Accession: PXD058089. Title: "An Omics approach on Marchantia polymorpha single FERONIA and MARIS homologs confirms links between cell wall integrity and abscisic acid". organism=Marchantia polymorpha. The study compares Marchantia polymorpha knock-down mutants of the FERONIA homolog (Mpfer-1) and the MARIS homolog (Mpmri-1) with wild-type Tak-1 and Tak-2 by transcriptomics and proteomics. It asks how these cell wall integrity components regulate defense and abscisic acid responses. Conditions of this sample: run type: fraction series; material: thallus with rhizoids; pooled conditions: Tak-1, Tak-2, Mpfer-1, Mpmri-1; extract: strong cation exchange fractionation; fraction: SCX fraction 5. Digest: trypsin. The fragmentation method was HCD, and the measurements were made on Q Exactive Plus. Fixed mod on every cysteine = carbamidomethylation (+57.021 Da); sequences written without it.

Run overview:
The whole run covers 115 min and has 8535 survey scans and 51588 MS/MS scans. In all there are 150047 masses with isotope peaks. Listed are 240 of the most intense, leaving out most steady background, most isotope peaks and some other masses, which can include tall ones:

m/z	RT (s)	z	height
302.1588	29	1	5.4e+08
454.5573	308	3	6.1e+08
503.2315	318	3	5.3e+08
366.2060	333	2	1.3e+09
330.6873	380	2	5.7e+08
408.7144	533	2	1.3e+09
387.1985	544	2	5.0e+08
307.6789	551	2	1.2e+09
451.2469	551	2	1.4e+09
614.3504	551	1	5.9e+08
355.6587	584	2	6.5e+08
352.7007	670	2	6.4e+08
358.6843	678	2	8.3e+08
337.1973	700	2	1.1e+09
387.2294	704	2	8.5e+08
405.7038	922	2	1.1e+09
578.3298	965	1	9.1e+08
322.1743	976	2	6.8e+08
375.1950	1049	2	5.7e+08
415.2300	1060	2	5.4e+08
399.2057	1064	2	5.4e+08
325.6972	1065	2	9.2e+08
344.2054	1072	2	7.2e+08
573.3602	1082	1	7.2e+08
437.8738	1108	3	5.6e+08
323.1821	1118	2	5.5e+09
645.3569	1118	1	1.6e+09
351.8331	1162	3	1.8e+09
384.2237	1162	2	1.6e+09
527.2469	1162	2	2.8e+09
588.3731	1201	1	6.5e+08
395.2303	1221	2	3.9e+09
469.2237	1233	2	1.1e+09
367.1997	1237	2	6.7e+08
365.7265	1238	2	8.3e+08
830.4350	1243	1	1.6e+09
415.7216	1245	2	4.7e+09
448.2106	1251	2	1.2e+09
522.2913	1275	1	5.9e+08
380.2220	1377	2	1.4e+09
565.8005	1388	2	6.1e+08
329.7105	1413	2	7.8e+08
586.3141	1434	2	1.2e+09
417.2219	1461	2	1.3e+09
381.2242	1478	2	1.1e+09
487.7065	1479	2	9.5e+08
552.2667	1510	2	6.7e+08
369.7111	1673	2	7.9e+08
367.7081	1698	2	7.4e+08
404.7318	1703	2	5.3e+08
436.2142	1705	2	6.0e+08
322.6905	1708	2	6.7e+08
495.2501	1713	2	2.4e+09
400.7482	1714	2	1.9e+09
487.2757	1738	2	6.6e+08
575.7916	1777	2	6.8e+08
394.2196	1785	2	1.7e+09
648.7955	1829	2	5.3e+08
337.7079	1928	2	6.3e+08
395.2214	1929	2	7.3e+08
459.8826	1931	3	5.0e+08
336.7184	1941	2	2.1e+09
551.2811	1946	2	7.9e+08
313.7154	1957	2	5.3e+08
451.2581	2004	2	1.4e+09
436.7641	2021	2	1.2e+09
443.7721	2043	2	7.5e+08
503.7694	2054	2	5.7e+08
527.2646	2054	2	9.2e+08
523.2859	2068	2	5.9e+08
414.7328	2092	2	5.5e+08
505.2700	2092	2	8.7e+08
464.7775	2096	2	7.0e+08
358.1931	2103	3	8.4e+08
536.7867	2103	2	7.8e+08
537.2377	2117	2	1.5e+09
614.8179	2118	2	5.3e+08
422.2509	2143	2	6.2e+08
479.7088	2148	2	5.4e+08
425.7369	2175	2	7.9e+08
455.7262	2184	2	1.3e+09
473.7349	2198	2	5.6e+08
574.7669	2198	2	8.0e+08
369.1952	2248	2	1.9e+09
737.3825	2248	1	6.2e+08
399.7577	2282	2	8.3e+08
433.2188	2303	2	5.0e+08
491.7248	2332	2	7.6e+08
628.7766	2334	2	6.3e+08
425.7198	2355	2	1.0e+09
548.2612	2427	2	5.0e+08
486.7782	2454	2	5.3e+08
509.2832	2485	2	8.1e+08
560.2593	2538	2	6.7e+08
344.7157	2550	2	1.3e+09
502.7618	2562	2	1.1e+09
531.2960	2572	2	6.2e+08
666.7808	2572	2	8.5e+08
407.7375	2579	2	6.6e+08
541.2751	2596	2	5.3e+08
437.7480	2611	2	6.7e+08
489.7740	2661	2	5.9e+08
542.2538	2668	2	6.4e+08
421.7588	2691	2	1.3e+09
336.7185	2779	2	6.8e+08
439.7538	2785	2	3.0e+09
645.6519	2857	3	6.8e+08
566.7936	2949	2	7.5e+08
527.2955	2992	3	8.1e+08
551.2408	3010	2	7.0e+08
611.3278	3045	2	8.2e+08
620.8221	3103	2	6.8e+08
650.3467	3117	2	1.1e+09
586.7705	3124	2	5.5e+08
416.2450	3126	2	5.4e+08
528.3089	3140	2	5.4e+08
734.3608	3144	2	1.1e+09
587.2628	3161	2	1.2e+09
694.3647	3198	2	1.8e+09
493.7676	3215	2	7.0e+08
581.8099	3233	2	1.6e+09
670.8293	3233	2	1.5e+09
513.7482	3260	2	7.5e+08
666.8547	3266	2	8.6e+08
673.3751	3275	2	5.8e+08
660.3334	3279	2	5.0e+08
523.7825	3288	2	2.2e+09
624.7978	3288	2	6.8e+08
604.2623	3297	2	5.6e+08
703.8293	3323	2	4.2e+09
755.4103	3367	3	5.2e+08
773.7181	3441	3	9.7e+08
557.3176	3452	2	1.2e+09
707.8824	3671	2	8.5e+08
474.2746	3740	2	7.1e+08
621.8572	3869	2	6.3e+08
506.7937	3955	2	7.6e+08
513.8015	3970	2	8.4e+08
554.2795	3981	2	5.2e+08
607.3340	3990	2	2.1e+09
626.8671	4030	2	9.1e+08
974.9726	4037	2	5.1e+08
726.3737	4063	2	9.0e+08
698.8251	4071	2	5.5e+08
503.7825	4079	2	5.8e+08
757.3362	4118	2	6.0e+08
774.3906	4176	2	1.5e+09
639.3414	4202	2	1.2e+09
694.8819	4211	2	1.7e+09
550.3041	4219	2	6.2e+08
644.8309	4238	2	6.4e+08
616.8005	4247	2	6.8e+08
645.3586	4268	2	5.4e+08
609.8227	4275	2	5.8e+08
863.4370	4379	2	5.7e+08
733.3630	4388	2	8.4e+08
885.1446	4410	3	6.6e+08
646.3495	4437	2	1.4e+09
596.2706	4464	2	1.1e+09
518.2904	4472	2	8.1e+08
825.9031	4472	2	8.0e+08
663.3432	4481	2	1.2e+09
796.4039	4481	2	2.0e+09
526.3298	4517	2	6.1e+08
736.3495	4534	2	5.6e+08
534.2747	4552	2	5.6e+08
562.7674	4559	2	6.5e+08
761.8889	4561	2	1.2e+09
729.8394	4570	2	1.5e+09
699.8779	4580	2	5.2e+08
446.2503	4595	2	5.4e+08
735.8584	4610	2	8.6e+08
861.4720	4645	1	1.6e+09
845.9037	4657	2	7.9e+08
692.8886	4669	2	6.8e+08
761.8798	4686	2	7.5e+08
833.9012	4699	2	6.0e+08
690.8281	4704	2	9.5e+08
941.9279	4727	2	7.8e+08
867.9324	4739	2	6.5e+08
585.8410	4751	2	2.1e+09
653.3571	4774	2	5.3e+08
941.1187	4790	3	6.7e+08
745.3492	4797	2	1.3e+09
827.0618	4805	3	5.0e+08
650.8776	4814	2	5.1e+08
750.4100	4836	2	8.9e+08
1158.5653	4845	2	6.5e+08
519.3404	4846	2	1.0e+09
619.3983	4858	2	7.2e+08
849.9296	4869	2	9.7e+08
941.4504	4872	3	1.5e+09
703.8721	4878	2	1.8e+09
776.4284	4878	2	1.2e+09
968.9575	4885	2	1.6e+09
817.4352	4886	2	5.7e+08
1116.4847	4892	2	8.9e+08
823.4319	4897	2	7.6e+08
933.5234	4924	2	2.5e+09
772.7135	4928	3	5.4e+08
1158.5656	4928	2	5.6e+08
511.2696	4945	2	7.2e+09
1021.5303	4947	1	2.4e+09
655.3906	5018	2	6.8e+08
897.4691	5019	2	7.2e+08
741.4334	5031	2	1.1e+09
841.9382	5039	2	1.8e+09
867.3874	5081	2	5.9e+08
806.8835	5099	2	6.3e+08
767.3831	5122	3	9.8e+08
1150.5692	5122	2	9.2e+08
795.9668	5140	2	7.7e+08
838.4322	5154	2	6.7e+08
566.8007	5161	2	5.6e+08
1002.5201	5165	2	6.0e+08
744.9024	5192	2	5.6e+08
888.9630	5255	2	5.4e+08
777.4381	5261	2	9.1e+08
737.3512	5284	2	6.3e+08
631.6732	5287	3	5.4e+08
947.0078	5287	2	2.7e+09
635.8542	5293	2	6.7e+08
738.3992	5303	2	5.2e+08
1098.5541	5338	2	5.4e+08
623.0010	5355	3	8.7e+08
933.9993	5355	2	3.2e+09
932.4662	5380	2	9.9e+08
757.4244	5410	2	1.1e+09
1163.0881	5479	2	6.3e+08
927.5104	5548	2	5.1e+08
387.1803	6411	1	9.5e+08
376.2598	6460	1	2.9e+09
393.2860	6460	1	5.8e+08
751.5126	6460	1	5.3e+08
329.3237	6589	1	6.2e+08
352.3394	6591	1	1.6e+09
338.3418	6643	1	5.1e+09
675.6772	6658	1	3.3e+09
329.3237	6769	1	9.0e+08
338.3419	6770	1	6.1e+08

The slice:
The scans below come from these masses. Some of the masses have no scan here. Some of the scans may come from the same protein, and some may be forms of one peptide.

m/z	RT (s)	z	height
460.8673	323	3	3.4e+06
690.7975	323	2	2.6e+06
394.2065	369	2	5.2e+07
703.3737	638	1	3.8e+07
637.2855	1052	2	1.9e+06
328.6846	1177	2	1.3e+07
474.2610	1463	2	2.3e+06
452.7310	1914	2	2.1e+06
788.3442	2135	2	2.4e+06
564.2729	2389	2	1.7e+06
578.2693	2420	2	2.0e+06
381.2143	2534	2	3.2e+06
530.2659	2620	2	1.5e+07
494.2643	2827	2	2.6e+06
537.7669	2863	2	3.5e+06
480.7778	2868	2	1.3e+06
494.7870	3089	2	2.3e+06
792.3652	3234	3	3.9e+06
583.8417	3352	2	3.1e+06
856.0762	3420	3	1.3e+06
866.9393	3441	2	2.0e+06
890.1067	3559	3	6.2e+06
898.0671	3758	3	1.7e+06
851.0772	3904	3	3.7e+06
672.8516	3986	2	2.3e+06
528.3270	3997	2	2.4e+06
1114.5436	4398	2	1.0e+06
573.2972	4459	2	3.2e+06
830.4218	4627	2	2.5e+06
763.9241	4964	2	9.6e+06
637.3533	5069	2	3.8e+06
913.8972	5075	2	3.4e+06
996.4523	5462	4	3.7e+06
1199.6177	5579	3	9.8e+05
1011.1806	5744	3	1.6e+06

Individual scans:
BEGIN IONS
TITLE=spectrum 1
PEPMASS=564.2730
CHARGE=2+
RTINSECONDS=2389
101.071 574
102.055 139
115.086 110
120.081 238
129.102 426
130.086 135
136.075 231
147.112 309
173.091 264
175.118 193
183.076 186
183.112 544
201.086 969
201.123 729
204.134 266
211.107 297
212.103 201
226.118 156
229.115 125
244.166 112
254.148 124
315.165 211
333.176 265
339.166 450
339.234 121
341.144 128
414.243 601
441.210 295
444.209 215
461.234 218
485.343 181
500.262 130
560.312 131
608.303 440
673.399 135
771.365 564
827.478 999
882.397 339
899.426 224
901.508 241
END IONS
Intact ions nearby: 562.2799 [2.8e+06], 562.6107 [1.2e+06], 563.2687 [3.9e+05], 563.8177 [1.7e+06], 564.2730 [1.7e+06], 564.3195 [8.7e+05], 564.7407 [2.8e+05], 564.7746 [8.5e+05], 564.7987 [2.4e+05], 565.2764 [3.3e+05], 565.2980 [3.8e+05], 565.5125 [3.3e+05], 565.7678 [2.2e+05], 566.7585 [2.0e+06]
Peaks accounted for: 147.112 y1, 204.134 y2, 333.176 y3, 461.234 y4, 608.303 y5, 771.365 y6, 899.426 y7, 229.115 b2, 129.102 y1-H2O, 130.086 y1-NH3, 315.165 y3-H2O, 444.209 y4-NH3, 882.397 y7-NH3, 441.210 y7-H2O^2+, 211.107 b2-H2O, 339.166 b3-H2O, 102.055 a1, 201.123 a2, 101.071 Imm-Q, 120.081 Imm-F, 136.075 Imm-Y
Best match: EVQYFQEGK (confidence 0.99)
Source protein: Uncharacterized protein (Mp_5g06580, A0AAF6BFM4)

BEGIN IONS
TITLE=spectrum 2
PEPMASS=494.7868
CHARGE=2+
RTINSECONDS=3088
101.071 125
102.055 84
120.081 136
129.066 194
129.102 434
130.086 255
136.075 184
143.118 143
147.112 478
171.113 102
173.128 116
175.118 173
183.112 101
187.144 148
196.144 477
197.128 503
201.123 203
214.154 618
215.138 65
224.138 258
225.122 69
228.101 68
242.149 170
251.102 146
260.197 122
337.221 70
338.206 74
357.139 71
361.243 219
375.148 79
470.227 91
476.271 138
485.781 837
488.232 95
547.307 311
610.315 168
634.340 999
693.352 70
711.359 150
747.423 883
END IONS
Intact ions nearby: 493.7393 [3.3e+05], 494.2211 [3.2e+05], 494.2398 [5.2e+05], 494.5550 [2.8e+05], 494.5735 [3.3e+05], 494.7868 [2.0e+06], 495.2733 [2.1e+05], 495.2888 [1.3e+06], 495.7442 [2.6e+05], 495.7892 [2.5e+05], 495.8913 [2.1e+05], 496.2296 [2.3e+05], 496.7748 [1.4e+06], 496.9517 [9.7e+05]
Peaks accounted for: 147.112 y1, 260.197 y2, 361.243 y3, 476.271 y4, 547.307 y5, 634.340 y6, 747.423 y7, 242.149 b2, 129.102 y1-H2O, 130.086 y1-NH3, 224.138 b2-H2O, 225.122 b2-NH3, 337.221 b3-H2O, 338.206 b3-NH3, 610.315 b6-H2O, 711.359 b7-H2O, 101.071 a1, 214.154 a2, 485.781 p-H2O^2+, 173.128 int. LS-CO, 183.112 int. LS-H2O, 187.144 int. TL-CO, 197.128 int. TL-H2O, 201.123 int. LS, 215.138 int. TL, 375.148 int. SADT
Best match: QILSADTLK (confidence 0.99)
Source protein: Uncharacterized protein (Mp_5g06580, A0AAF6BFM4)

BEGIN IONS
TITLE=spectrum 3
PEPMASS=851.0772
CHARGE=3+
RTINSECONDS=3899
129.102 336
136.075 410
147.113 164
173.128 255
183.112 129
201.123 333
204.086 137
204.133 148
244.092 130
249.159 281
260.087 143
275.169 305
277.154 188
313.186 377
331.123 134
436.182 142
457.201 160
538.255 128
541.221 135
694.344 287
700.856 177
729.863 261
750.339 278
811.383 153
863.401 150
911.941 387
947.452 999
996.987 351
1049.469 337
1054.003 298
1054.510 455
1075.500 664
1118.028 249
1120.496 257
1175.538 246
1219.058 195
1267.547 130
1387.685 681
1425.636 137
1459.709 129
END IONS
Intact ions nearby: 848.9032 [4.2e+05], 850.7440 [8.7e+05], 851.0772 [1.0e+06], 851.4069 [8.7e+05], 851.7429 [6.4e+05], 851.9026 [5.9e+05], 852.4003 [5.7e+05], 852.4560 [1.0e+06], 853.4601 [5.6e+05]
Peaks accounted for: 147.113 y1, 204.133 y2, 275.169 y3, 750.339 y7, 1075.500 y10, 538.255 y10^2+, 1387.685 y13, 694.344 y13^2+, 729.863 y14^2+, 811.383 y15^2+, 911.941 y17^2+, 947.452 y18^2+, 996.987 y19^2+, 1054.003 y20^2+, 1118.028 y22^2+, 1175.538 y23^2+, 1219.058 y24^2+, 201.123 b2, 129.102 y1-H2O, 183.112 b2-H2O, 541.221 b6-NH3, 173.128 a2, 244.092 int. DGA, 260.087 int. SDG, 313.186 int. PSK, 331.123 int. SDGA, 436.182 int. ASNY, 136.075 Imm-Y, 1054.510 y20^2+ isotope
Best match: LSDGANVASNYAPSKPLDTQMDAGK via the M+1 peak (confidence 0.99)
Source protein: Uncharacterized protein (Mp_5g06580, A0AAF6BFM4)

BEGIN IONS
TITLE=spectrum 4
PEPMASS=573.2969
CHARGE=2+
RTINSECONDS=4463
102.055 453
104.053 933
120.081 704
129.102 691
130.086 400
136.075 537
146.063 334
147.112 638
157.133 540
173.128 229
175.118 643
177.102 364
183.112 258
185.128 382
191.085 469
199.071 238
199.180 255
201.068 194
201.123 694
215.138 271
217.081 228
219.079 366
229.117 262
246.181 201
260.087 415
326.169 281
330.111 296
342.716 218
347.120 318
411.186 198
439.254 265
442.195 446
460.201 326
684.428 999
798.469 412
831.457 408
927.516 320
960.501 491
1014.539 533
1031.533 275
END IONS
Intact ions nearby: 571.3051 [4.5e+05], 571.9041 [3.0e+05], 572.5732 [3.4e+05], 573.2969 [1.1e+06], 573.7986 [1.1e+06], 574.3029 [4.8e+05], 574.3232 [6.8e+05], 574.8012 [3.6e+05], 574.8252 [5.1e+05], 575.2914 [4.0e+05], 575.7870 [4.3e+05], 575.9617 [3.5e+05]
Peaks accounted for: 147.112 y1, 246.181 y2, 684.428 y6, 342.716 y6^2+, 798.469 y7, 927.516 y8, 1014.539 y9, 219.079 b2, 129.102 y1-H2O, 130.086 y1-NH3, 201.068 b2-H2O, 330.111 b3-H2O, 191.085 a2, 326.169 int. PLD, 439.254 int. PLDI, 102.055 Imm-E, 104.053 Imm-M
Best match: MSENPLDIVK (confidence 0.99)
Source protein: Uncharacterized protein (Mp_5g06580, A0AAF6BFM4)

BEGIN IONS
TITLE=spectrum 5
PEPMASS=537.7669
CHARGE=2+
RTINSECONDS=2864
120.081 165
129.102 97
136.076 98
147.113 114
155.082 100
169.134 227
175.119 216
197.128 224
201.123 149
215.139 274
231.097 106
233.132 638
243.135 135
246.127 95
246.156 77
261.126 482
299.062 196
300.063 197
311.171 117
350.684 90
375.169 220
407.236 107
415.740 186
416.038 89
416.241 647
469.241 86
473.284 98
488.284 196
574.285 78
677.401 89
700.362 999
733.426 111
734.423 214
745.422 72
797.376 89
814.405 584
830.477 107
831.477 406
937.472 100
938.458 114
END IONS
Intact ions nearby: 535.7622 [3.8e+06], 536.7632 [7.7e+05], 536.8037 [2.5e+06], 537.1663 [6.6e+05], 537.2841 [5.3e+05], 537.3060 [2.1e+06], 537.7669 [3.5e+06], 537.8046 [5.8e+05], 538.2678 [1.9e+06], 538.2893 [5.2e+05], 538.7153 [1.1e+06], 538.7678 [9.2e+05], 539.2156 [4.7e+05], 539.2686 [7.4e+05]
Peaks accounted for: 175.119 y1, 246.156 y2, 488.284 y4, 700.362 y6, 350.684 y6^2+, 814.405 y7, 261.126 b2, 375.169 b3, 797.376 y7-NH3, 197.128 b2-CH4SO, 311.171 b3-CH4SO, 233.132 a2, 215.139 int. EL-CO, 243.135 int. EL
Best match: M[+15.9949]LNPDELAR (confidence 0.99)
Source protein: Protein kinase domain-containing protein (AXG93_2899s1150, A0A176VE64)

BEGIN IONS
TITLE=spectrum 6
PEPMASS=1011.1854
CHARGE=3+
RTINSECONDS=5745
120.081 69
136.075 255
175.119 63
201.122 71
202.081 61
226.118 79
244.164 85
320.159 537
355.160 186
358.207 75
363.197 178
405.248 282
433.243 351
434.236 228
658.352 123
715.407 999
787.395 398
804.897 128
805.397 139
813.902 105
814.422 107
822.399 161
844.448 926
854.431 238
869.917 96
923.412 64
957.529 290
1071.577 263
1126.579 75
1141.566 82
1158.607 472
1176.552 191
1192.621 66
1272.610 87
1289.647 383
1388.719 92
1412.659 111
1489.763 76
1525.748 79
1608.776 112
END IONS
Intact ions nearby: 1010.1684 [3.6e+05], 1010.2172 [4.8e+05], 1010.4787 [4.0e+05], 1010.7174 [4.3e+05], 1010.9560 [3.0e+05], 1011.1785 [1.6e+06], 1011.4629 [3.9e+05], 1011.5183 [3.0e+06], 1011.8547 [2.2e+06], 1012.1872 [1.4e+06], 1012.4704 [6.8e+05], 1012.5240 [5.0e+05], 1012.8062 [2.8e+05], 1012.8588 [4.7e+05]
Peaks accounted for: no assignments
Best match: not identified

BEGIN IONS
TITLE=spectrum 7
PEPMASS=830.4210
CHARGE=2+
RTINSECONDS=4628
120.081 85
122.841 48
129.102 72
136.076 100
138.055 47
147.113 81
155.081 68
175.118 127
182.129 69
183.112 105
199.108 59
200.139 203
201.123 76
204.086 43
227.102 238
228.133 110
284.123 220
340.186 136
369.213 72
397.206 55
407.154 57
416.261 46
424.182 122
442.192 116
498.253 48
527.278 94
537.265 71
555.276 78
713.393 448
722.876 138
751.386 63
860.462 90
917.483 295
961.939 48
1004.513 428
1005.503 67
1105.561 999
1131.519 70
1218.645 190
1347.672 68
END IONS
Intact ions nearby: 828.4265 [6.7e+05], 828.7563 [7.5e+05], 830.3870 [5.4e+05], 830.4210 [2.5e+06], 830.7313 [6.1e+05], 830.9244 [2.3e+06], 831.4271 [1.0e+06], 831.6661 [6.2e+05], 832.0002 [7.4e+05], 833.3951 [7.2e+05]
Peaks accounted for: 175.118 y1, 416.261 y3, 713.393 y6, 860.462 y7, 917.483 y8, 1004.513 y9, 1105.561 y10, 1218.645 y11, 722.876 y13^2+, 751.386 y14^2+, 442.192 b5, 555.276 b6, 424.182 b5-H2O, 537.265 b6-H2O, 527.278 a6, 155.081 int. GP, 199.108 int. PE-CO, 227.102 int. PE, 284.123 int. GPE, 340.186 int. PEI, 397.206 int. GPEI, 120.081 Imm-F
Best match: SAGPEITSGFPAELQR (confidence 0.99)
Source protein: Uncharacterized protein (AXG93_1062s1090, A0A176W4M2)

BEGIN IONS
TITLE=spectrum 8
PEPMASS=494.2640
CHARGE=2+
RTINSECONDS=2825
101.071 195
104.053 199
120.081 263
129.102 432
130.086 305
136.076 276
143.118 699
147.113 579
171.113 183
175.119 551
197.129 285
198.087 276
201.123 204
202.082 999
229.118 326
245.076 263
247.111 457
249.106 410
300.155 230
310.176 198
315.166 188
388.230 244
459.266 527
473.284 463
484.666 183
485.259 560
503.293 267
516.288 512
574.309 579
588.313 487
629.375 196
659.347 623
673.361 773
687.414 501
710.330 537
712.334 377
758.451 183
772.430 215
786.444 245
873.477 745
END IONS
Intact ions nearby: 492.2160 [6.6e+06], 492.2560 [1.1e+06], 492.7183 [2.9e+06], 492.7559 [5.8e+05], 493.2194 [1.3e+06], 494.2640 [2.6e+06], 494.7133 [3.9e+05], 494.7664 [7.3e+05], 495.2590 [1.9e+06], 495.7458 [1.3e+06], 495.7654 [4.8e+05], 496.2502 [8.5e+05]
Peaks accounted for: 175.119 y1, 473.284 y4, 588.313 y5, 659.347 y6, 772.430 y7, 198.087 b2-H2O, 101.071 a1, 485.259 p-H2O^2+, 300.155 int. IAD
Best match: QSIADALNR (confidence 0.95)
Source protein: CTLH domain-containing protein (Mp_1g16970, A0AAF6AR21)

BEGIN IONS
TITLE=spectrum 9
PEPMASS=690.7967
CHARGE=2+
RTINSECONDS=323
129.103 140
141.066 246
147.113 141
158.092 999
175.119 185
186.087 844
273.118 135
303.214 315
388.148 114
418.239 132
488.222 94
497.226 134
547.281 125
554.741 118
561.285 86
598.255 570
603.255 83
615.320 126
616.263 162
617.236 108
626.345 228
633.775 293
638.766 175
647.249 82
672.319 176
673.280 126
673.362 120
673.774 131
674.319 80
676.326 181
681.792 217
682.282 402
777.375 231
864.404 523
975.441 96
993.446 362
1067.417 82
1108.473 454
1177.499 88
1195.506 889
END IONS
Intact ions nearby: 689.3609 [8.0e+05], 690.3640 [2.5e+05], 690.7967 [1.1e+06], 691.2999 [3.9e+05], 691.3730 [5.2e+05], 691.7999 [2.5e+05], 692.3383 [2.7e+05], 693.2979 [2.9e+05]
Peaks accounted for: 147.113 y1, 303.214 y2, 418.239 y3, 547.281 y4, 676.326 y5, 777.375 y6, 864.404 y7, 993.446 y8, 497.226 y8^2+, 1108.473 y9, 554.741 y9^2+, 1195.506 y10, 598.255 y10^2+, 633.775 y11^2+, 186.087 b2, 273.118 b3, 388.148 b4, 129.103 y1-H2O, 975.441 y8-H2O, 488.222 y8-H2O^2+, 1177.499 y10-H2O, 158.092 a2, 681.792 p-H2O^2+, 682.282 p-NH3^2+
Best match: NASDESTEEDRK (confidence 0.99)
Source protein: poly(ADP-ribose) glycohydrolase (AXG93_2550s1040, A0A176VMD0)

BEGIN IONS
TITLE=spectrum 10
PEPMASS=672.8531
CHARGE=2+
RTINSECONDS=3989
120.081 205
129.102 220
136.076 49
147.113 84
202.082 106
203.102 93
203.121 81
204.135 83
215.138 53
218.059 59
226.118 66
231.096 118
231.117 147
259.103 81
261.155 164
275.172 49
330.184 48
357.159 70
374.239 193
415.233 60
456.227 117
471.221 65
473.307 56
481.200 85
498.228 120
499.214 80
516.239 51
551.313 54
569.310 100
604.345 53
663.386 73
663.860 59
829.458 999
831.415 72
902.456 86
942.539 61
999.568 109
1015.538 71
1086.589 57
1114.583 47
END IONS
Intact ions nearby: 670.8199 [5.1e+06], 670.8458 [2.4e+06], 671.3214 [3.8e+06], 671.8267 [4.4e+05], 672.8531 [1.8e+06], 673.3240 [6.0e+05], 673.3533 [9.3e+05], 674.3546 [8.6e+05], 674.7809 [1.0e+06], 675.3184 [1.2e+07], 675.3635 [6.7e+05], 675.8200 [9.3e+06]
Peaks accounted for: 147.113 y1, 204.135 y2, 261.155 y3, 374.239 y4, 473.307 y5, 604.345 y6, 829.458 y8, 415.233 y8^2+, 942.539 y9, 999.568 y10, 1086.589 y11, 259.103 b3, 516.239 b6, 129.102 y1-H2O, 498.228 b6-H2O, 499.214 b6-NH3, 202.082 int. SN, 203.121 int. MV-CO, 226.118 int. PQ, 231.117 int. MV, 357.159 int. PQM, 456.227 int. PQMV, 569.310 int. PQMVI
Best match: GSNSGLPQMVIGGK (confidence 0.99)
Source protein: Uncharacterized protein (Mp_5g06580, A0AAF6BFM4)

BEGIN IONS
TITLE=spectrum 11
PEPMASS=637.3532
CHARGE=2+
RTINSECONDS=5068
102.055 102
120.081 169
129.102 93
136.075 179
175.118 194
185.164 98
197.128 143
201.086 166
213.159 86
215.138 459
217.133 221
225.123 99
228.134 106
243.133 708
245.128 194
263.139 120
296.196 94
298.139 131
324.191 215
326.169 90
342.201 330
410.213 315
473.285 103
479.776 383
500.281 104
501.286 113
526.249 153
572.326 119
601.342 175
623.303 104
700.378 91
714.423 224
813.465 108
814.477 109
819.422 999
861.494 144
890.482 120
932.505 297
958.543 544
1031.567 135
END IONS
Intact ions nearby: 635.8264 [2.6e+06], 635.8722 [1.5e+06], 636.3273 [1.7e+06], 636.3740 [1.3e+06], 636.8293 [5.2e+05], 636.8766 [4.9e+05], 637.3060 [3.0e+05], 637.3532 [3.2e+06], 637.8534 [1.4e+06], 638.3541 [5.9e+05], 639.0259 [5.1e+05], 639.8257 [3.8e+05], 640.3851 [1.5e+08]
Peaks accounted for: 623.303 y5, 819.422 y7, 410.213 y7^2+, 932.505 y8, 1031.567 y9, 243.133 b2, 342.201 b3, 129.102 y1-H2O, 225.123 b2-H2O, 324.191 b3-H2O, 102.055 a1, 215.138 a2, 185.164 int. LV-CO, 197.128 int. PV, 201.086 int. EA, 213.159 int. LV, 326.169 int. PVE, 526.249 int. PVEAE, 120.081 Imm-F
Best match: ELVLPVEAEFK (confidence 0.90)
Source protein: Uncharacterized protein (Mp_5g06580, A0AAF6BFM4)

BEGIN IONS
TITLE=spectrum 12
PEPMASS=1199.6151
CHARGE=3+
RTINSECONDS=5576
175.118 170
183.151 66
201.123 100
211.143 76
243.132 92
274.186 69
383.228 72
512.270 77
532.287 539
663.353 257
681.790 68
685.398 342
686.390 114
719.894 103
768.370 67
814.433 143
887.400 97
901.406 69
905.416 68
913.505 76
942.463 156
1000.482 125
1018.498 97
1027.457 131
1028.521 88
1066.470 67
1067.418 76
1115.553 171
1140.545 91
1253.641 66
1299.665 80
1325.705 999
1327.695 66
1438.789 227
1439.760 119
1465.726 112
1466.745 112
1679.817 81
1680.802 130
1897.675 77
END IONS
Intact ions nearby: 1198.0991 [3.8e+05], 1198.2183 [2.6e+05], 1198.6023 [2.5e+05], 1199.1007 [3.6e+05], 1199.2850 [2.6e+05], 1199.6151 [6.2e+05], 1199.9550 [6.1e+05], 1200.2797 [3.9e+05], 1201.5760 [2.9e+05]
Peaks accounted for: 175.118 y1, 274.186 y2, 685.398 y6, 814.433 y7, 913.505 y8, 1028.521 y9, 1325.705 y12, 663.353 y12^2+, 1438.789 y13, 719.894 y13^2+, 201.123 b2, 905.416 b9, 1018.498 b10, 1115.553 b11, 1299.665 b13, 887.400 b9-H2O, 1000.482 b10-H2O, 211.143 int. LP, 243.132 int. EL, 512.270 int. PLSDV
Best match: TVLNSSSSELPAIASEQASGDILPLSDVEPTNVVR via the M+1 peak (confidence 0.85)
Source protein: Uncharacterized protein (Mp_5g06580, A0AAF6BFM4)

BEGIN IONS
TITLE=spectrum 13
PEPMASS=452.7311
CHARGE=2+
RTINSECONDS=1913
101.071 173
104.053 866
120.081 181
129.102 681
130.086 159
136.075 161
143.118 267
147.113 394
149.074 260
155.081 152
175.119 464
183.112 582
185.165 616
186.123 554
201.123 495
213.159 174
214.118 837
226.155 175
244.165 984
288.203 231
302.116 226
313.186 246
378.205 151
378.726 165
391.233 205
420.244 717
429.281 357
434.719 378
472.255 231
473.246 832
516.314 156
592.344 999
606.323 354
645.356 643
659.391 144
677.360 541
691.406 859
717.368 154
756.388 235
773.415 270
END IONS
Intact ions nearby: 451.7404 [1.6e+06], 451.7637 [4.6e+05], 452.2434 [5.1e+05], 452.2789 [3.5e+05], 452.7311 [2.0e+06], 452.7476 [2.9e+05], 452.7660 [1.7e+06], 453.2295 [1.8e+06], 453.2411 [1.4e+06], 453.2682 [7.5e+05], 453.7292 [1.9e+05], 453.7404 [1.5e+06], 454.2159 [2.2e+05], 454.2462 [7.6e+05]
Peaks accounted for: 175.119 y1, 288.203 y2, 516.314 y4, 645.356 y5, 773.415 y6, 756.388 y6-NH3, 378.205 y6-H2O^2+, 101.071 Imm-Q, 104.053 Imm-M
Best match: MQEEVLR (confidence 0.90)
Source protein: Protein kinase domain-containing protein (AXG93_2899s1150, A0A176VE64)

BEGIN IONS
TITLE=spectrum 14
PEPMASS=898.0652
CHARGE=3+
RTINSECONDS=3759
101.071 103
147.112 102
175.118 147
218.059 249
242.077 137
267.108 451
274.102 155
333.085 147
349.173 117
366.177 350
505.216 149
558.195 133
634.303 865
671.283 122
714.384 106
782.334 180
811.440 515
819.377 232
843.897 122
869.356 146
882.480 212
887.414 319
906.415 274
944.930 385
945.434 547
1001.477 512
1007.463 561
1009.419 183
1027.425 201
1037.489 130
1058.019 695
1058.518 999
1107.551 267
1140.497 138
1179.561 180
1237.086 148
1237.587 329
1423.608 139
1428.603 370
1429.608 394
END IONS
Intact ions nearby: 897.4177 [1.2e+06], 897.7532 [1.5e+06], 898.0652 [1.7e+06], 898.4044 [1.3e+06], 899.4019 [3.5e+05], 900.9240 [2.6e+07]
Peaks accounted for: 147.112 y1, 349.173 y3, 634.303 y6, 819.377 y8, 906.415 y9, 1007.463 y10, 1423.608 y14, 782.334 b7, 869.356 b8, 1027.425 b10, 1140.497 b11, 1009.419 b10-H2O, 505.216 b10-H2O^2+, 101.071 Imm-Q
Best match: SHEEADLSSALQDDSVTSGQPSTSDK via the M+1 peak (confidence 0.85); else SHEEADLSSALQ[+0.9840]DDSVTSGQPSTSDK (confidence 0.05)
The 1 Da shift has two readings: isotope or deamidation.
Source protein: Uncharacterized protein (Mp_5g06580, A0AAF6BFM4)

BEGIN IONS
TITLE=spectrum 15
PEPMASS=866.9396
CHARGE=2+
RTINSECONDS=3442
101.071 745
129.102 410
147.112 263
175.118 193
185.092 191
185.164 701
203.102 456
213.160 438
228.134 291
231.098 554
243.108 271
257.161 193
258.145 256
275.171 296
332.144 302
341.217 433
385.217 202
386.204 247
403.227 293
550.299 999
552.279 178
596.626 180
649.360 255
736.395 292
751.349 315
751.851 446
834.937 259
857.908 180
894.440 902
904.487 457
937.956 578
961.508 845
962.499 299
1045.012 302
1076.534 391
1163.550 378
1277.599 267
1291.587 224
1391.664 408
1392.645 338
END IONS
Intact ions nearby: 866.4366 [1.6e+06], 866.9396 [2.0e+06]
Peaks accounted for: 147.112 y1, 275.171 y2, 403.227 y3, 550.299 y4, 649.360 y5, 736.395 y6, 904.487 y8, 961.508 y9, 1076.534 y10, 1163.550 y11, 1277.599 y12, 1391.664 y13, 213.160 b2, 341.217 b3, 129.102 y1-H2O, 257.161 y2-H2O, 258.145 y2-NH3, 385.217 y3-H2O, 386.204 y3-NH3, 751.349 y14-H2O^2+, 751.851 y14-NH3^2+, 552.279 b5-NH3, 185.164 a2, 857.908 p-NH3^2+, 228.134 int. VQ, 243.108 int. QN, 101.071 Imm-Q
Best match: LVQNNSDGPASVFQQK via the M+1 peak (confidence 0.99)
Source protein: Uncharacterized protein (Mp_5g06580, A0AAF6BFM4)

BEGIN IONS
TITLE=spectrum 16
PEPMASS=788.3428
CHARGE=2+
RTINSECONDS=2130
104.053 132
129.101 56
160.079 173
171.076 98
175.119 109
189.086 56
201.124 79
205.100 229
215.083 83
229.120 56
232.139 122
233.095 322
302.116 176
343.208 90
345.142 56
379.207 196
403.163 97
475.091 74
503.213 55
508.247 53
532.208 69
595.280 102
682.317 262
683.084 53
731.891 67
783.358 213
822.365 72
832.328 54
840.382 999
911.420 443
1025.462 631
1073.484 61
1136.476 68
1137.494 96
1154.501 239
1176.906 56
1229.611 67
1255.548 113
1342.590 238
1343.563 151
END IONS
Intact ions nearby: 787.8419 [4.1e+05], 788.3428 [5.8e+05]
Peaks accounted for: 175.119 y1, 232.139 y2, 379.207 y3, 508.247 y4, 595.280 y5, 682.317 y6, 783.358 y7, 840.382 y8, 911.420 y9, 1025.462 y10, 1154.501 y11, 1255.548 y12, 1342.590 y13, 233.095 b2, 822.365 y8-H2O, 215.083 b2-H2O, 302.116 b3-H2O, 403.163 b4-H2O, 532.208 b5-H2O, 205.100 a2, 171.076 int. TS-H2O, 189.086 int. TS, 345.142 int. TEN, 104.053 Imm-M
Best match: MTSTENAGTSSEFGR via the M+1 peak (confidence 0.99)
Source protein: Uncharacterized protein (Mp_5g06580, A0AAF6BFM4)

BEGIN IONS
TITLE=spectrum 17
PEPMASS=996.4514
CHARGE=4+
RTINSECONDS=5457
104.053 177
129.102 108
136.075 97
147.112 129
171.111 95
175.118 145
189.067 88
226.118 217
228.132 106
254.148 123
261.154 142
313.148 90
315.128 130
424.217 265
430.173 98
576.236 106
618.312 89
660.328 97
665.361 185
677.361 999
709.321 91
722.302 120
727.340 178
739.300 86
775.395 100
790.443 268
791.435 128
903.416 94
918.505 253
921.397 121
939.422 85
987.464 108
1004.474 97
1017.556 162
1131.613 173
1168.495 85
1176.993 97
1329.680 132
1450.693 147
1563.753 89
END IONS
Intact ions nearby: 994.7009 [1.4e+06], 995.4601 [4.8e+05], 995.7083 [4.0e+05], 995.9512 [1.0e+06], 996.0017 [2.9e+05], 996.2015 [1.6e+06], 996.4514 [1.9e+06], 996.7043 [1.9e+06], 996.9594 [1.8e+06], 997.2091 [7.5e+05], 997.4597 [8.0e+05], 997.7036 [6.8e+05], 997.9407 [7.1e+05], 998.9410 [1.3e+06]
Peaks accounted for: no assignments
Best match: unidentified

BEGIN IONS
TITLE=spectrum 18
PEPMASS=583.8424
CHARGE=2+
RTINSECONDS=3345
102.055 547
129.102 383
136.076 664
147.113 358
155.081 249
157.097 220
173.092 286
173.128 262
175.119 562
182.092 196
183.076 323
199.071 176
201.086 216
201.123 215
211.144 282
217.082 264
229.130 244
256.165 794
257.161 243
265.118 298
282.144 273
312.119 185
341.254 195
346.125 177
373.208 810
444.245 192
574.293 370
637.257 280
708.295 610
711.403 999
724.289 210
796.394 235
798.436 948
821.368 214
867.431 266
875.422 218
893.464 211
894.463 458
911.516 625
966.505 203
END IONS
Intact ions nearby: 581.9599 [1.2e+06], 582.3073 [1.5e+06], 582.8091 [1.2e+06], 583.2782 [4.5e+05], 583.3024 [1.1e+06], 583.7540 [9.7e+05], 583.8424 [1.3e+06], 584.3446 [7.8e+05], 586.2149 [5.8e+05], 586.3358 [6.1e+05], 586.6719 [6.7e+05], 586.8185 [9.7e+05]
Peaks accounted for: 147.113 y1, 373.208 y3, 444.245 y4, 711.403 y7, 798.436 y8, 911.516 y9, 157.097 b2, 256.165 b3, 129.102 a2, 102.055 Imm-E
Best match: VGVLSPVAAPEK (confidence 0.99)
Source protein: Uncharacterized protein (Mp_5g06580, A0AAF6BFM4)

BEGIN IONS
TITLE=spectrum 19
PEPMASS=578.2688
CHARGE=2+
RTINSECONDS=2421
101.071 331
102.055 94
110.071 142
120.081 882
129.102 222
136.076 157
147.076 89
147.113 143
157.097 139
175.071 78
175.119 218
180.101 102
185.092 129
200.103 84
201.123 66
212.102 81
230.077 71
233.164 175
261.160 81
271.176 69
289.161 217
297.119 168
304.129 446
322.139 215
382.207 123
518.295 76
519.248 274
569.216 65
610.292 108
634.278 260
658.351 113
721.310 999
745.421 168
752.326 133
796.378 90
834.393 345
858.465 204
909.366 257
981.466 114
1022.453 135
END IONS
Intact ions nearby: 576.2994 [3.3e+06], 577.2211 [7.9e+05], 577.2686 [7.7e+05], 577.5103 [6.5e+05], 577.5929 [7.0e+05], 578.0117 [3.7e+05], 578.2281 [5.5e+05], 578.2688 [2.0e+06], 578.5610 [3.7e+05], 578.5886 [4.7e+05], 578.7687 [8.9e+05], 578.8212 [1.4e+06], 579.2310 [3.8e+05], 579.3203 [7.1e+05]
Peaks accounted for: 175.119 y1, 519.248 y5, 634.278 y6, 721.310 y7, 834.393 y8, 981.466 y9, 175.071 b2, 322.139 b3, 304.129 b3-H2O, 147.076 a2, 201.123 int. LS, 233.164 int. FL-CO, 261.160 int. FL, 102.055 Imm-E, 120.081 Imm-F
Best match: SSFLSDGSAER (confidence 0.99)
Source protein: Uncharacterized protein (Mp_5g06580, A0AAF6BFM4)

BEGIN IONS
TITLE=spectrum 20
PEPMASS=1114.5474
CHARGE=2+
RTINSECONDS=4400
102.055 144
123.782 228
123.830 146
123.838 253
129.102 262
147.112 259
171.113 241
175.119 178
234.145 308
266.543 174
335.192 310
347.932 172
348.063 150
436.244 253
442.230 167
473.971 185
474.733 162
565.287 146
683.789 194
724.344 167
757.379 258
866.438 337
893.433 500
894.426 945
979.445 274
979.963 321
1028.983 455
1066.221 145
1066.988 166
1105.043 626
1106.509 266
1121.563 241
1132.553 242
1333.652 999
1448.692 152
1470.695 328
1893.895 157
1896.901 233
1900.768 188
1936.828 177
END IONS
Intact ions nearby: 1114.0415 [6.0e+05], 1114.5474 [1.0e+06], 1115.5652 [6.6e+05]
Peaks accounted for: 147.112 y1, 234.145 y2, 335.192 y3, 436.244 y4, 565.287 y5, 1121.563 y10, 1333.652 y12, 1470.695 y13, 893.433 y16^2+, 979.445 y18^2+, 1028.983 y19^2+, 171.113 b2, 442.230 b5, 757.379 b8, 894.426 b9, 1106.509 b11, 724.344 b14^2+, 129.102 y1-H2O, 866.438 a9, 1105.043 p-H2O^2+, 102.055 Imm-E
Best match: AVVGDSLDHPDLDLTNETTSK via the M+1 peak (confidence 0.99)
Source protein: Uncharacterized protein (Mp_5g06580, A0AAF6BFM4)

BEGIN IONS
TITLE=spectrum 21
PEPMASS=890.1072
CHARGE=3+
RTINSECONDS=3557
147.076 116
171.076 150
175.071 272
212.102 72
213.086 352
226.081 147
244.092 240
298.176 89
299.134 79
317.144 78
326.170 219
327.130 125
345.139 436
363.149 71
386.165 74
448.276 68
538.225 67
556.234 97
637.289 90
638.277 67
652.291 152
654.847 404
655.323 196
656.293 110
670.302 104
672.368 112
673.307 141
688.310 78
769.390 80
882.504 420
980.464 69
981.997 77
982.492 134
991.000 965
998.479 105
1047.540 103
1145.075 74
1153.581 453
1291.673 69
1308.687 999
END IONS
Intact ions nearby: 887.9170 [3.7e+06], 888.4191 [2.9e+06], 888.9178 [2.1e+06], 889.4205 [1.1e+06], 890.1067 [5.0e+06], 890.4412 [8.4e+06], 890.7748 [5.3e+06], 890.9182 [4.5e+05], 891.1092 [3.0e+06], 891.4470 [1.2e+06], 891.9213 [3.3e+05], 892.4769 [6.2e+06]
Peaks accounted for: 448.276 y4, 672.368 y6, 882.504 y8, 1308.687 y12, 654.847 y12^2+, 991.000 y19^2+, 1047.540 y20^2+, 1153.581 y22^2+, 175.071 b2, 363.149 b4, 688.310 b7, 1291.673 y12-NH3, 981.997 y19-H2O^2+, 982.492 y19-NH3^2+, 1145.075 y22-NH3^2+, 244.092 b3-H2O, 345.139 b4-H2O, 670.302 b7-H2O, 147.076 a2, 212.102 int. PN, 213.086 int. PD, 298.176 int. IPS, 299.134 int. PNS, 326.170 int. PDI, 386.165 int. PSSN
Best match: SSSTPDIPSSNSTVPNSQPISHSTLK (confidence 0.90)
Source protein: Protein kinase domain-containing protein (AXG93_2899s1150, A0A176VE64)

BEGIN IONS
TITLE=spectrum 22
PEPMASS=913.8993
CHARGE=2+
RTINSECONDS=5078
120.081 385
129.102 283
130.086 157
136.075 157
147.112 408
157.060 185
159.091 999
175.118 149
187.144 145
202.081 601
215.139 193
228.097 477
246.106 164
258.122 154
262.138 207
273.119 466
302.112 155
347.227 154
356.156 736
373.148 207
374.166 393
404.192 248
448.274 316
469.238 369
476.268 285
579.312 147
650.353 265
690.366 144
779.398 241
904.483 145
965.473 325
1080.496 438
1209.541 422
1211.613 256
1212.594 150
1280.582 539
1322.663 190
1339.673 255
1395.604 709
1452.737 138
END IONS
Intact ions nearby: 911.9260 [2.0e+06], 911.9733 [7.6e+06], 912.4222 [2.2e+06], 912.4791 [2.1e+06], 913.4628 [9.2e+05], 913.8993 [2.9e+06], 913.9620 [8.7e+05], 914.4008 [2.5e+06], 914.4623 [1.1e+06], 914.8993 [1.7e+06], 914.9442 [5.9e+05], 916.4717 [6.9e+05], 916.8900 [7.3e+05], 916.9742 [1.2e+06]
Peaks accounted for: 147.112 y1, 347.227 y3, 448.274 y4, 579.312 y5, 650.353 y6, 779.398 y7, 965.473 y8, 1080.496 y9, 1209.541 y10, 1280.582 y11, 1395.604 y12, 246.106 b3, 129.102 y1-H2O, 130.086 y1-NH3, 157.060 b2-H2O, 228.097 b3-H2O, 258.122 int. AW, 302.112 int. WD, 373.148 int. AWD, 159.091 Imm-W
Best match: SSAWDAEDWEAMTTVK (confidence 0.99)
Source protein: Protein kinase domain-containing protein (AXG93_2899s1150, A0A176VE64)

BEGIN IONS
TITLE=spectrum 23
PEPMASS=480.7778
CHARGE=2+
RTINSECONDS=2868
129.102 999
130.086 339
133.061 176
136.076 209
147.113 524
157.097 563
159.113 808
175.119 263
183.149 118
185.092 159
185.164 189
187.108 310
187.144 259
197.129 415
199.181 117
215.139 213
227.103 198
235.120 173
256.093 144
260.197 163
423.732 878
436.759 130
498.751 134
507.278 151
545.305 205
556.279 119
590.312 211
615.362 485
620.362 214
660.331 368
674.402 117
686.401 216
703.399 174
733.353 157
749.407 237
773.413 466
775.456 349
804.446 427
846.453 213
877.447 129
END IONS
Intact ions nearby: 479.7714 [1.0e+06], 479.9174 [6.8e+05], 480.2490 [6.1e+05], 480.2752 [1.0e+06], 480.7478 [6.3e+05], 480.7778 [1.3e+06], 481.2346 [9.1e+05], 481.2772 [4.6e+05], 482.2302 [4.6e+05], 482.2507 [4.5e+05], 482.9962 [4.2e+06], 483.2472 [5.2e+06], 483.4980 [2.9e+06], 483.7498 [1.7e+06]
Peaks accounted for: 147.113 y1, 507.278 y5, 620.362 y6, 749.407 y7, 846.453 y8, 423.732 y8^2+, 129.102 y1-H2O, 130.086 y1-NH3, 183.149 a2
Best match: LPEISSVSK via the M+1 peak (confidence 0.99)
Source protein: Uncharacterized protein (Mp_5g06580, A0AAF6BFM4)

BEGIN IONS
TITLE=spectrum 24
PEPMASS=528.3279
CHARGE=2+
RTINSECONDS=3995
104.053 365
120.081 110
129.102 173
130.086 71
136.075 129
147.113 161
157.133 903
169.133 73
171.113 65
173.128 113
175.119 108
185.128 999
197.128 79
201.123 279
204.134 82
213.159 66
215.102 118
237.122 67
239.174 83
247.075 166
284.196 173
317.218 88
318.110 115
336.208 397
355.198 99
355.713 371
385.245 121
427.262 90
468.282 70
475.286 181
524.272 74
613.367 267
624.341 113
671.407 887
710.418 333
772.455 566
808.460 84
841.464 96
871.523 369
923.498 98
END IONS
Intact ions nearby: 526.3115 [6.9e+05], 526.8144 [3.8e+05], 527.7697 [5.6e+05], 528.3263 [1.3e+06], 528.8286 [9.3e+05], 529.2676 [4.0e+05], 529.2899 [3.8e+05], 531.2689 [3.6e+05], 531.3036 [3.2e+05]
Peaks accounted for: 147.113 y1, 204.134 y2, 317.218 y3, 475.286 y5, 671.407 y7, 336.208 y7^2+, 772.455 y8, 871.523 y9, 185.128 b2, 284.196 b3, 385.245 b4, 129.102 y1-H2O, 130.086 y1-NH3, 427.262 y9-H2O^2+, 157.133 a2, 169.133 int. PV-CO, 171.113 int. LG, 173.128 int. VT-CO, 197.128 int. PV, 201.123 int. VT, 213.159 int. LV, 355.198 int. PVSA, 468.282 int. PVSAL
Best match: ALVTPVSALGK (confidence 0.99)
Source protein: Uncharacterized protein (Mp_5g06580, A0AAF6BFM4)

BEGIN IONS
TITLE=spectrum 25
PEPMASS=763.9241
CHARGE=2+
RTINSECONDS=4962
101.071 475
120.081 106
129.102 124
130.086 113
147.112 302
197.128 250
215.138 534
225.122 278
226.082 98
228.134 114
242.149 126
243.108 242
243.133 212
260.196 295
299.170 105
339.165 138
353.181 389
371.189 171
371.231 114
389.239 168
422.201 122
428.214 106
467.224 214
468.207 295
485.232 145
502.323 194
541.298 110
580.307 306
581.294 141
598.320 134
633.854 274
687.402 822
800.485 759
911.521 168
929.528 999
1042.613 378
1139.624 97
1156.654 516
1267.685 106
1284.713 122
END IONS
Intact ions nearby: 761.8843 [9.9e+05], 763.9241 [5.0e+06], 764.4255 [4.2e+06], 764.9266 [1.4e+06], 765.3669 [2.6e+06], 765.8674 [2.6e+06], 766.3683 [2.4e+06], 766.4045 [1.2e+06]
Peaks accounted for: 147.112 y1, 260.196 y2, 389.239 y3, 502.323 y4, 687.402 y6, 800.485 y7, 929.528 y8, 1042.613 y9, 1156.654 y10, 1284.713 y11, 243.133 b2, 371.189 b3, 485.232 b4, 598.320 b5, 129.102 y1-H2O, 130.086 y1-NH3, 371.231 y3-H2O, 911.521 y8-H2O, 1139.624 y10-NH3, 1267.685 y11-NH3, 633.854 y11-H2O^2+, 225.122 b2-H2O, 353.181 b3-H2O, 467.224 b4-H2O, 468.207 b4-NH3, 580.307 b5-H2O, 581.294 b5-NH3, 215.138 a2, 228.134 int. NL, 242.149 int. LQ, 243.108 int. QN, 299.170 int. LGQ, 428.214 int. ELGQ, 101.071 Imm-Q
Best match: ELQNLELGQLEIK (confidence 0.99)
Source protein: Protein kinase domain-containing protein (AXG93_2899s1150, A0A176VE64)

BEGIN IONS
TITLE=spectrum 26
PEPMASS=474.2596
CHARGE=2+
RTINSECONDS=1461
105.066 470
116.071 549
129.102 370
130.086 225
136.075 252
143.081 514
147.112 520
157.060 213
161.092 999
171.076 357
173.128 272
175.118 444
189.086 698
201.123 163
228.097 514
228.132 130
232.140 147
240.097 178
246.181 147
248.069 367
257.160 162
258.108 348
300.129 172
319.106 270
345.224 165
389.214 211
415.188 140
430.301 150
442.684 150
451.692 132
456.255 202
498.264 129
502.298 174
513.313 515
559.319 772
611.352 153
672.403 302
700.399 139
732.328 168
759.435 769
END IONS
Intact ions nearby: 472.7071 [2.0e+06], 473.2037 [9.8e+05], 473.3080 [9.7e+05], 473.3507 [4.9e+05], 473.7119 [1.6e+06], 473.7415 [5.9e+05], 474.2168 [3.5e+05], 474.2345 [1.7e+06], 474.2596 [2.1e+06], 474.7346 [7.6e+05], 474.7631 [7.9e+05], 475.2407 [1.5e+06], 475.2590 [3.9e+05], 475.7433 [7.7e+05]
Peaks accounted for: 147.112 y1, 502.298 y4, 559.319 y5, 672.403 y6, 759.435 y7, 189.086 b2, 129.102 y1-H2O, 130.086 y1-NH3, 171.076 b2-H2O, 258.108 b3-H2O, 161.092 a2, 173.128 int. SL-CO, 201.123 int. SL, 300.129 int. GNQ
Best match: STSLGNQIK (confidence 0.99)
Source protein: polyribonucleotide nucleotidyltransferase (AXG93_2035s1730, A0A176VPF2)

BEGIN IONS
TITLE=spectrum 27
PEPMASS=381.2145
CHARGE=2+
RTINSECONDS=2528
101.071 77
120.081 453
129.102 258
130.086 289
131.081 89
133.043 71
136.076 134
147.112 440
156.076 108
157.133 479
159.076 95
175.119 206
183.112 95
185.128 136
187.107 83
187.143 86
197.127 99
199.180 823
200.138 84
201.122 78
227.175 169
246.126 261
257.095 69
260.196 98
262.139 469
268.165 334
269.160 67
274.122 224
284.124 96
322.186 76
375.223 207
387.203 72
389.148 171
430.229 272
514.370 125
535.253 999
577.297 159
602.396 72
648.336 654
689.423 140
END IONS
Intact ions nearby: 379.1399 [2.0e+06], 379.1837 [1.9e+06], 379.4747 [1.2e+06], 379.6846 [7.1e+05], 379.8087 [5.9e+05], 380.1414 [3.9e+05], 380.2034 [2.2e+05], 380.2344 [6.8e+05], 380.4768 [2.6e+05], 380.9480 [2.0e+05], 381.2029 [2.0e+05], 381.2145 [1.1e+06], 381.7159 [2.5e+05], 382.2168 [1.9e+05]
Peaks accounted for: 147.112 y1, 262.139 y2, 430.229 y4, 577.297 y5, 648.336 y6, 185.128 b2, 129.102 y1-H2O, 130.086 y1-NH3, 157.133 a2, 284.124 int. PAD, 387.203 int. AFPA, 120.081 Imm-F
Best match: LAFPADK (confidence 0.99)
Source protein: Uncharacterized protein (AXG93_1062s1090, A0A176W4M2)

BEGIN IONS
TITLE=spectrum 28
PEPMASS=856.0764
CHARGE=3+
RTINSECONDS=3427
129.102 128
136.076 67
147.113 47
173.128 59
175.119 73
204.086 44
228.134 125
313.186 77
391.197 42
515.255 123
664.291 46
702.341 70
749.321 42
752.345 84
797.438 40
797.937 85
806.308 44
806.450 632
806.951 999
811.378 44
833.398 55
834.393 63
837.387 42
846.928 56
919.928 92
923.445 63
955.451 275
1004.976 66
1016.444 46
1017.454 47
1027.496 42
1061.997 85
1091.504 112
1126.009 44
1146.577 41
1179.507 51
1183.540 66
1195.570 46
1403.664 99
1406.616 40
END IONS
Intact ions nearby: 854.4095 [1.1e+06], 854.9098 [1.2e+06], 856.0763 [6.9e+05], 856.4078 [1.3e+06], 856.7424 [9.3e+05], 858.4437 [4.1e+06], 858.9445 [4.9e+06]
Peaks accounted for: 147.113 y1, 1091.504 y10, 1403.664 y13, 702.341 y13^2+, 919.928 y17^2+, 955.451 y18^2+, 1004.976 y19^2+, 1061.997 y20^2+, 1126.009 y22^2+, 1183.540 y23^2+, 129.102 y1-H2O, 749.321 y7-NH3, 1027.496 y10-CH4SO, 923.445 y18-CH4SO^2+, 173.128 a2, 313.186 int. PSK, 136.076 Imm-Y
Best match: LSDGANVASNYAPSKPLDTQM[+15.9949]DAGK (confidence 0.90)
Source protein: Uncharacterized protein (Mp_5g06580, A0AAF6BFM4)

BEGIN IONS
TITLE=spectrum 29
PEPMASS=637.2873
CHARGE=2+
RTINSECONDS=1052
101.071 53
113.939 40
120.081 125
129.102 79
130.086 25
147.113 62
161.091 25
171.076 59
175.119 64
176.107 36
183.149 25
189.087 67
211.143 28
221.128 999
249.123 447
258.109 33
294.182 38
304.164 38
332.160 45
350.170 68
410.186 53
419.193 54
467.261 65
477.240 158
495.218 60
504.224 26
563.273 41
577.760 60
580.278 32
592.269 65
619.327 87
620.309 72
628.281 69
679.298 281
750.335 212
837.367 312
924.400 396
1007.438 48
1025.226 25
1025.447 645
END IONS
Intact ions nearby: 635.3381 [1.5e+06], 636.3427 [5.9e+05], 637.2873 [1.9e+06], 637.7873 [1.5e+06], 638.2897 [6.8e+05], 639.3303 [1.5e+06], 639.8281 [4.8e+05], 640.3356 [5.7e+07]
Peaks accounted for: 175.119 y1, 477.240 y4, 592.269 y5, 679.298 y6, 750.335 y7, 837.367 y8, 924.400 y9, 1025.447 y10, 249.123 b2, 350.170 b3, 410.186 y8-H2O^2+, 1007.438 y10-H2O, 504.224 y10-H2O^2+, 577.760 y11-H2O^2+, 332.160 b3-H2O, 221.128 a2, 628.281 p-H2O^2+, 161.091 int. TS-CO, 171.076 int. TS-H2O, 189.087 int. TS, 101.071 Imm-Q, 120.081 Imm-F
Best match: TFTSSASDSQSR (confidence 0.99)
Source protein: Uncharacterized protein (Mp_5g06580, A0AAF6BFM4)

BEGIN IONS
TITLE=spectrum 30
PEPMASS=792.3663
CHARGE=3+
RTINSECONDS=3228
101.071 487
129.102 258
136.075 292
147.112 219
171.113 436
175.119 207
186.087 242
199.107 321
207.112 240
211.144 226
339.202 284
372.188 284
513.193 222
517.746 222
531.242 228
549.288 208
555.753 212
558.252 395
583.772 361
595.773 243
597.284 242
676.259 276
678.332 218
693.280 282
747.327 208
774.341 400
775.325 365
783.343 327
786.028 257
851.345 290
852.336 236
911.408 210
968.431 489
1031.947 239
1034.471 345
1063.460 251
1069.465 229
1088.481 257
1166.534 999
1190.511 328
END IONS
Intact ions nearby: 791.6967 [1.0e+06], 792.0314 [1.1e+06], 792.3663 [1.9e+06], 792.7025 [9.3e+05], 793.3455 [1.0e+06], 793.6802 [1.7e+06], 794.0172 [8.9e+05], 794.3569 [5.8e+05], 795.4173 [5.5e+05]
Peaks accounted for: 147.112 y1, 549.288 y5, 678.332 y6, 1034.471 y10, 517.746 y10^2+, 1031.947 y19^2+, 1088.481 y20^2+, 199.107 b2, 555.753 b10^2+, 129.102 y1-H2O, 747.327 b14-H2O^2+, 171.113 a2, 786.028 p-H2O^3+
Best match: TPLGDERDEPMVGNNAEVTDSK via the M+1 peak (confidence 0.90)
Source protein: Uncharacterized protein (Mp_5g06580, A0AAF6BFM4)

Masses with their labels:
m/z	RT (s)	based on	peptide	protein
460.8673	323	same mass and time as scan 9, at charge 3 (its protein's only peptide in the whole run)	NASDESTEEDRK	poly(ADP-ribose) glycohydrolase (A0A176VMD0) (rests on one peptide)
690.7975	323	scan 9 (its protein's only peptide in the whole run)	NASDESTEEDRK	poly(ADP-ribose) glycohydrolase (A0A176VMD0) (rests on one peptide)
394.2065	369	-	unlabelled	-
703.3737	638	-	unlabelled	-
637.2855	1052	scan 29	TFTSSASDSQSR	Uncharacterized protein (A0AAF6BFM4)
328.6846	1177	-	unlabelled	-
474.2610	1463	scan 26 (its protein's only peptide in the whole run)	STSLGNQIK	polyribonucleotide nucleotidyltransferase (A0A176VPF2) (rests on one peptide)
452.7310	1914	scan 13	MQEEVLR	Protein kinase domain-containing protein (A0A176VE64)
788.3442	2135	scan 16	MTSTENAGTSSEFGR via the M+1 peak	Uncharacterized protein (A0AAF6BFM4)
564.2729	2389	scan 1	EVQYFQEGK	Uncharacterized protein (A0AAF6BFM4)
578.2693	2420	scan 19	SSFLSDGSAER	Uncharacterized protein (A0AAF6BFM4)
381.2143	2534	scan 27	LAFPADK	Uncharacterized protein (A0A176W4M2)
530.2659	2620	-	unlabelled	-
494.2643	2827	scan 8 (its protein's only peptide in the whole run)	QSIADALNR	CTLH domain-containing protein (A0AAF6AR21) (rests on one peptide)
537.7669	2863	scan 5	M[+15.9949]LNPDELAR	Protein kinase domain-containing protein (A0A176VE64)
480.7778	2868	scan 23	LPEISSVSK via the M+1 peak	Uncharacterized protein (A0AAF6BFM4)
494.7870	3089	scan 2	QILSADTLK	Uncharacterized protein (A0AAF6BFM4)
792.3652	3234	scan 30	TPLGDERDEPMVGNNAEVTDSK via the M+1 peak	Uncharacterized protein (A0AAF6BFM4)
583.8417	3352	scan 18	VGVLSPVAAPEK	Uncharacterized protein (A0AAF6BFM4)
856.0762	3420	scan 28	LSDGANVASNYAPSKPLDTQM[+15.9949]DAGK	Uncharacterized protein (A0AAF6BFM4)
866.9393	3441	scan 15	LVQNNSDGPASVFQQK via the M+1 peak	Uncharacterized protein (A0AAF6BFM4)
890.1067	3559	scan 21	SSSTPDIPSSNSTVPNSQPISHSTLK	Protein kinase domain-containing protein (A0A176VE64)
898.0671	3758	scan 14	SHEEADLSSALQDDSVTSGQPSTSDK via the M+1 peak	Uncharacterized protein (A0AAF6BFM4)
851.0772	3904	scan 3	LSDGANVASNYAPSKPLDTQMDAGK via the M+1 peak	Uncharacterized protein (A0AAF6BFM4)
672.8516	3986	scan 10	GSNSGLPQMVIGGK	Uncharacterized protein (A0AAF6BFM4)
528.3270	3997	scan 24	ALVTPVSALGK	Uncharacterized protein (A0AAF6BFM4)
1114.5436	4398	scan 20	AVVGDSLDHPDLDLTNETTSK via the M+1 peak	Uncharacterized protein (A0AAF6BFM4)
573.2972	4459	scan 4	MSENPLDIVK	Uncharacterized protein (A0AAF6BFM4)
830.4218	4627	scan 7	SAGPEITSGFPAELQR	Uncharacterized protein (A0A176W4M2)
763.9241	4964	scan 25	ELQNLELGQLEIK	Protein kinase domain-containing protein (A0A176VE64)
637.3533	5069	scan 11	ELVLPVEAEFK	Uncharacterized protein (A0AAF6BFM4)
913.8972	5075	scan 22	SSAWDAEDWEAMTTVK	Protein kinase domain-containing protein (A0A176VE64)
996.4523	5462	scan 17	unlabelled	-
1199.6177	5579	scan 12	TVLNSSSSELPAIASEQASGDILPLSDVEPTNVVR via the M+1 peak	Uncharacterized protein (A0AAF6BFM4)
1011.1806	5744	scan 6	unlabelled	-

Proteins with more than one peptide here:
- Scans 1, 2, 3, 4, 10, 11, 12, 14, 15, 16, 18, 19, 20, 23, 24, 28, 29 and 30: 17 peptides of Uncharacterized protein (Mp_5g06580, A0AAF6BFM4). These scans cover residues 393-407, 618-631, 877-901, 962-982, 2263-2273, 2918-2933, 3022-3033, 3215-3224, 3257-3265, 4329-4339, 4458-4466, 4740-4760, 4851-4885, 6257-6267, 7183-7204 and 7951-7976 of its 7993 residues.
- Scans 5, 13, 21, 22 and 25: 5 peptides of Protein kinase domain-containing protein (AXG93_2899s1150, A0A176VE64). These scans cover residues 160-172, 323-331, 480-486, 660-675 and 677-702 of its 909 residues.
- Scans 7 and 27: 2 peptides of Uncharacterized protein (AXG93_1062s1090, A0A176W4M2). These scans cover residues 43-49 and 114-129 of its 251 residues.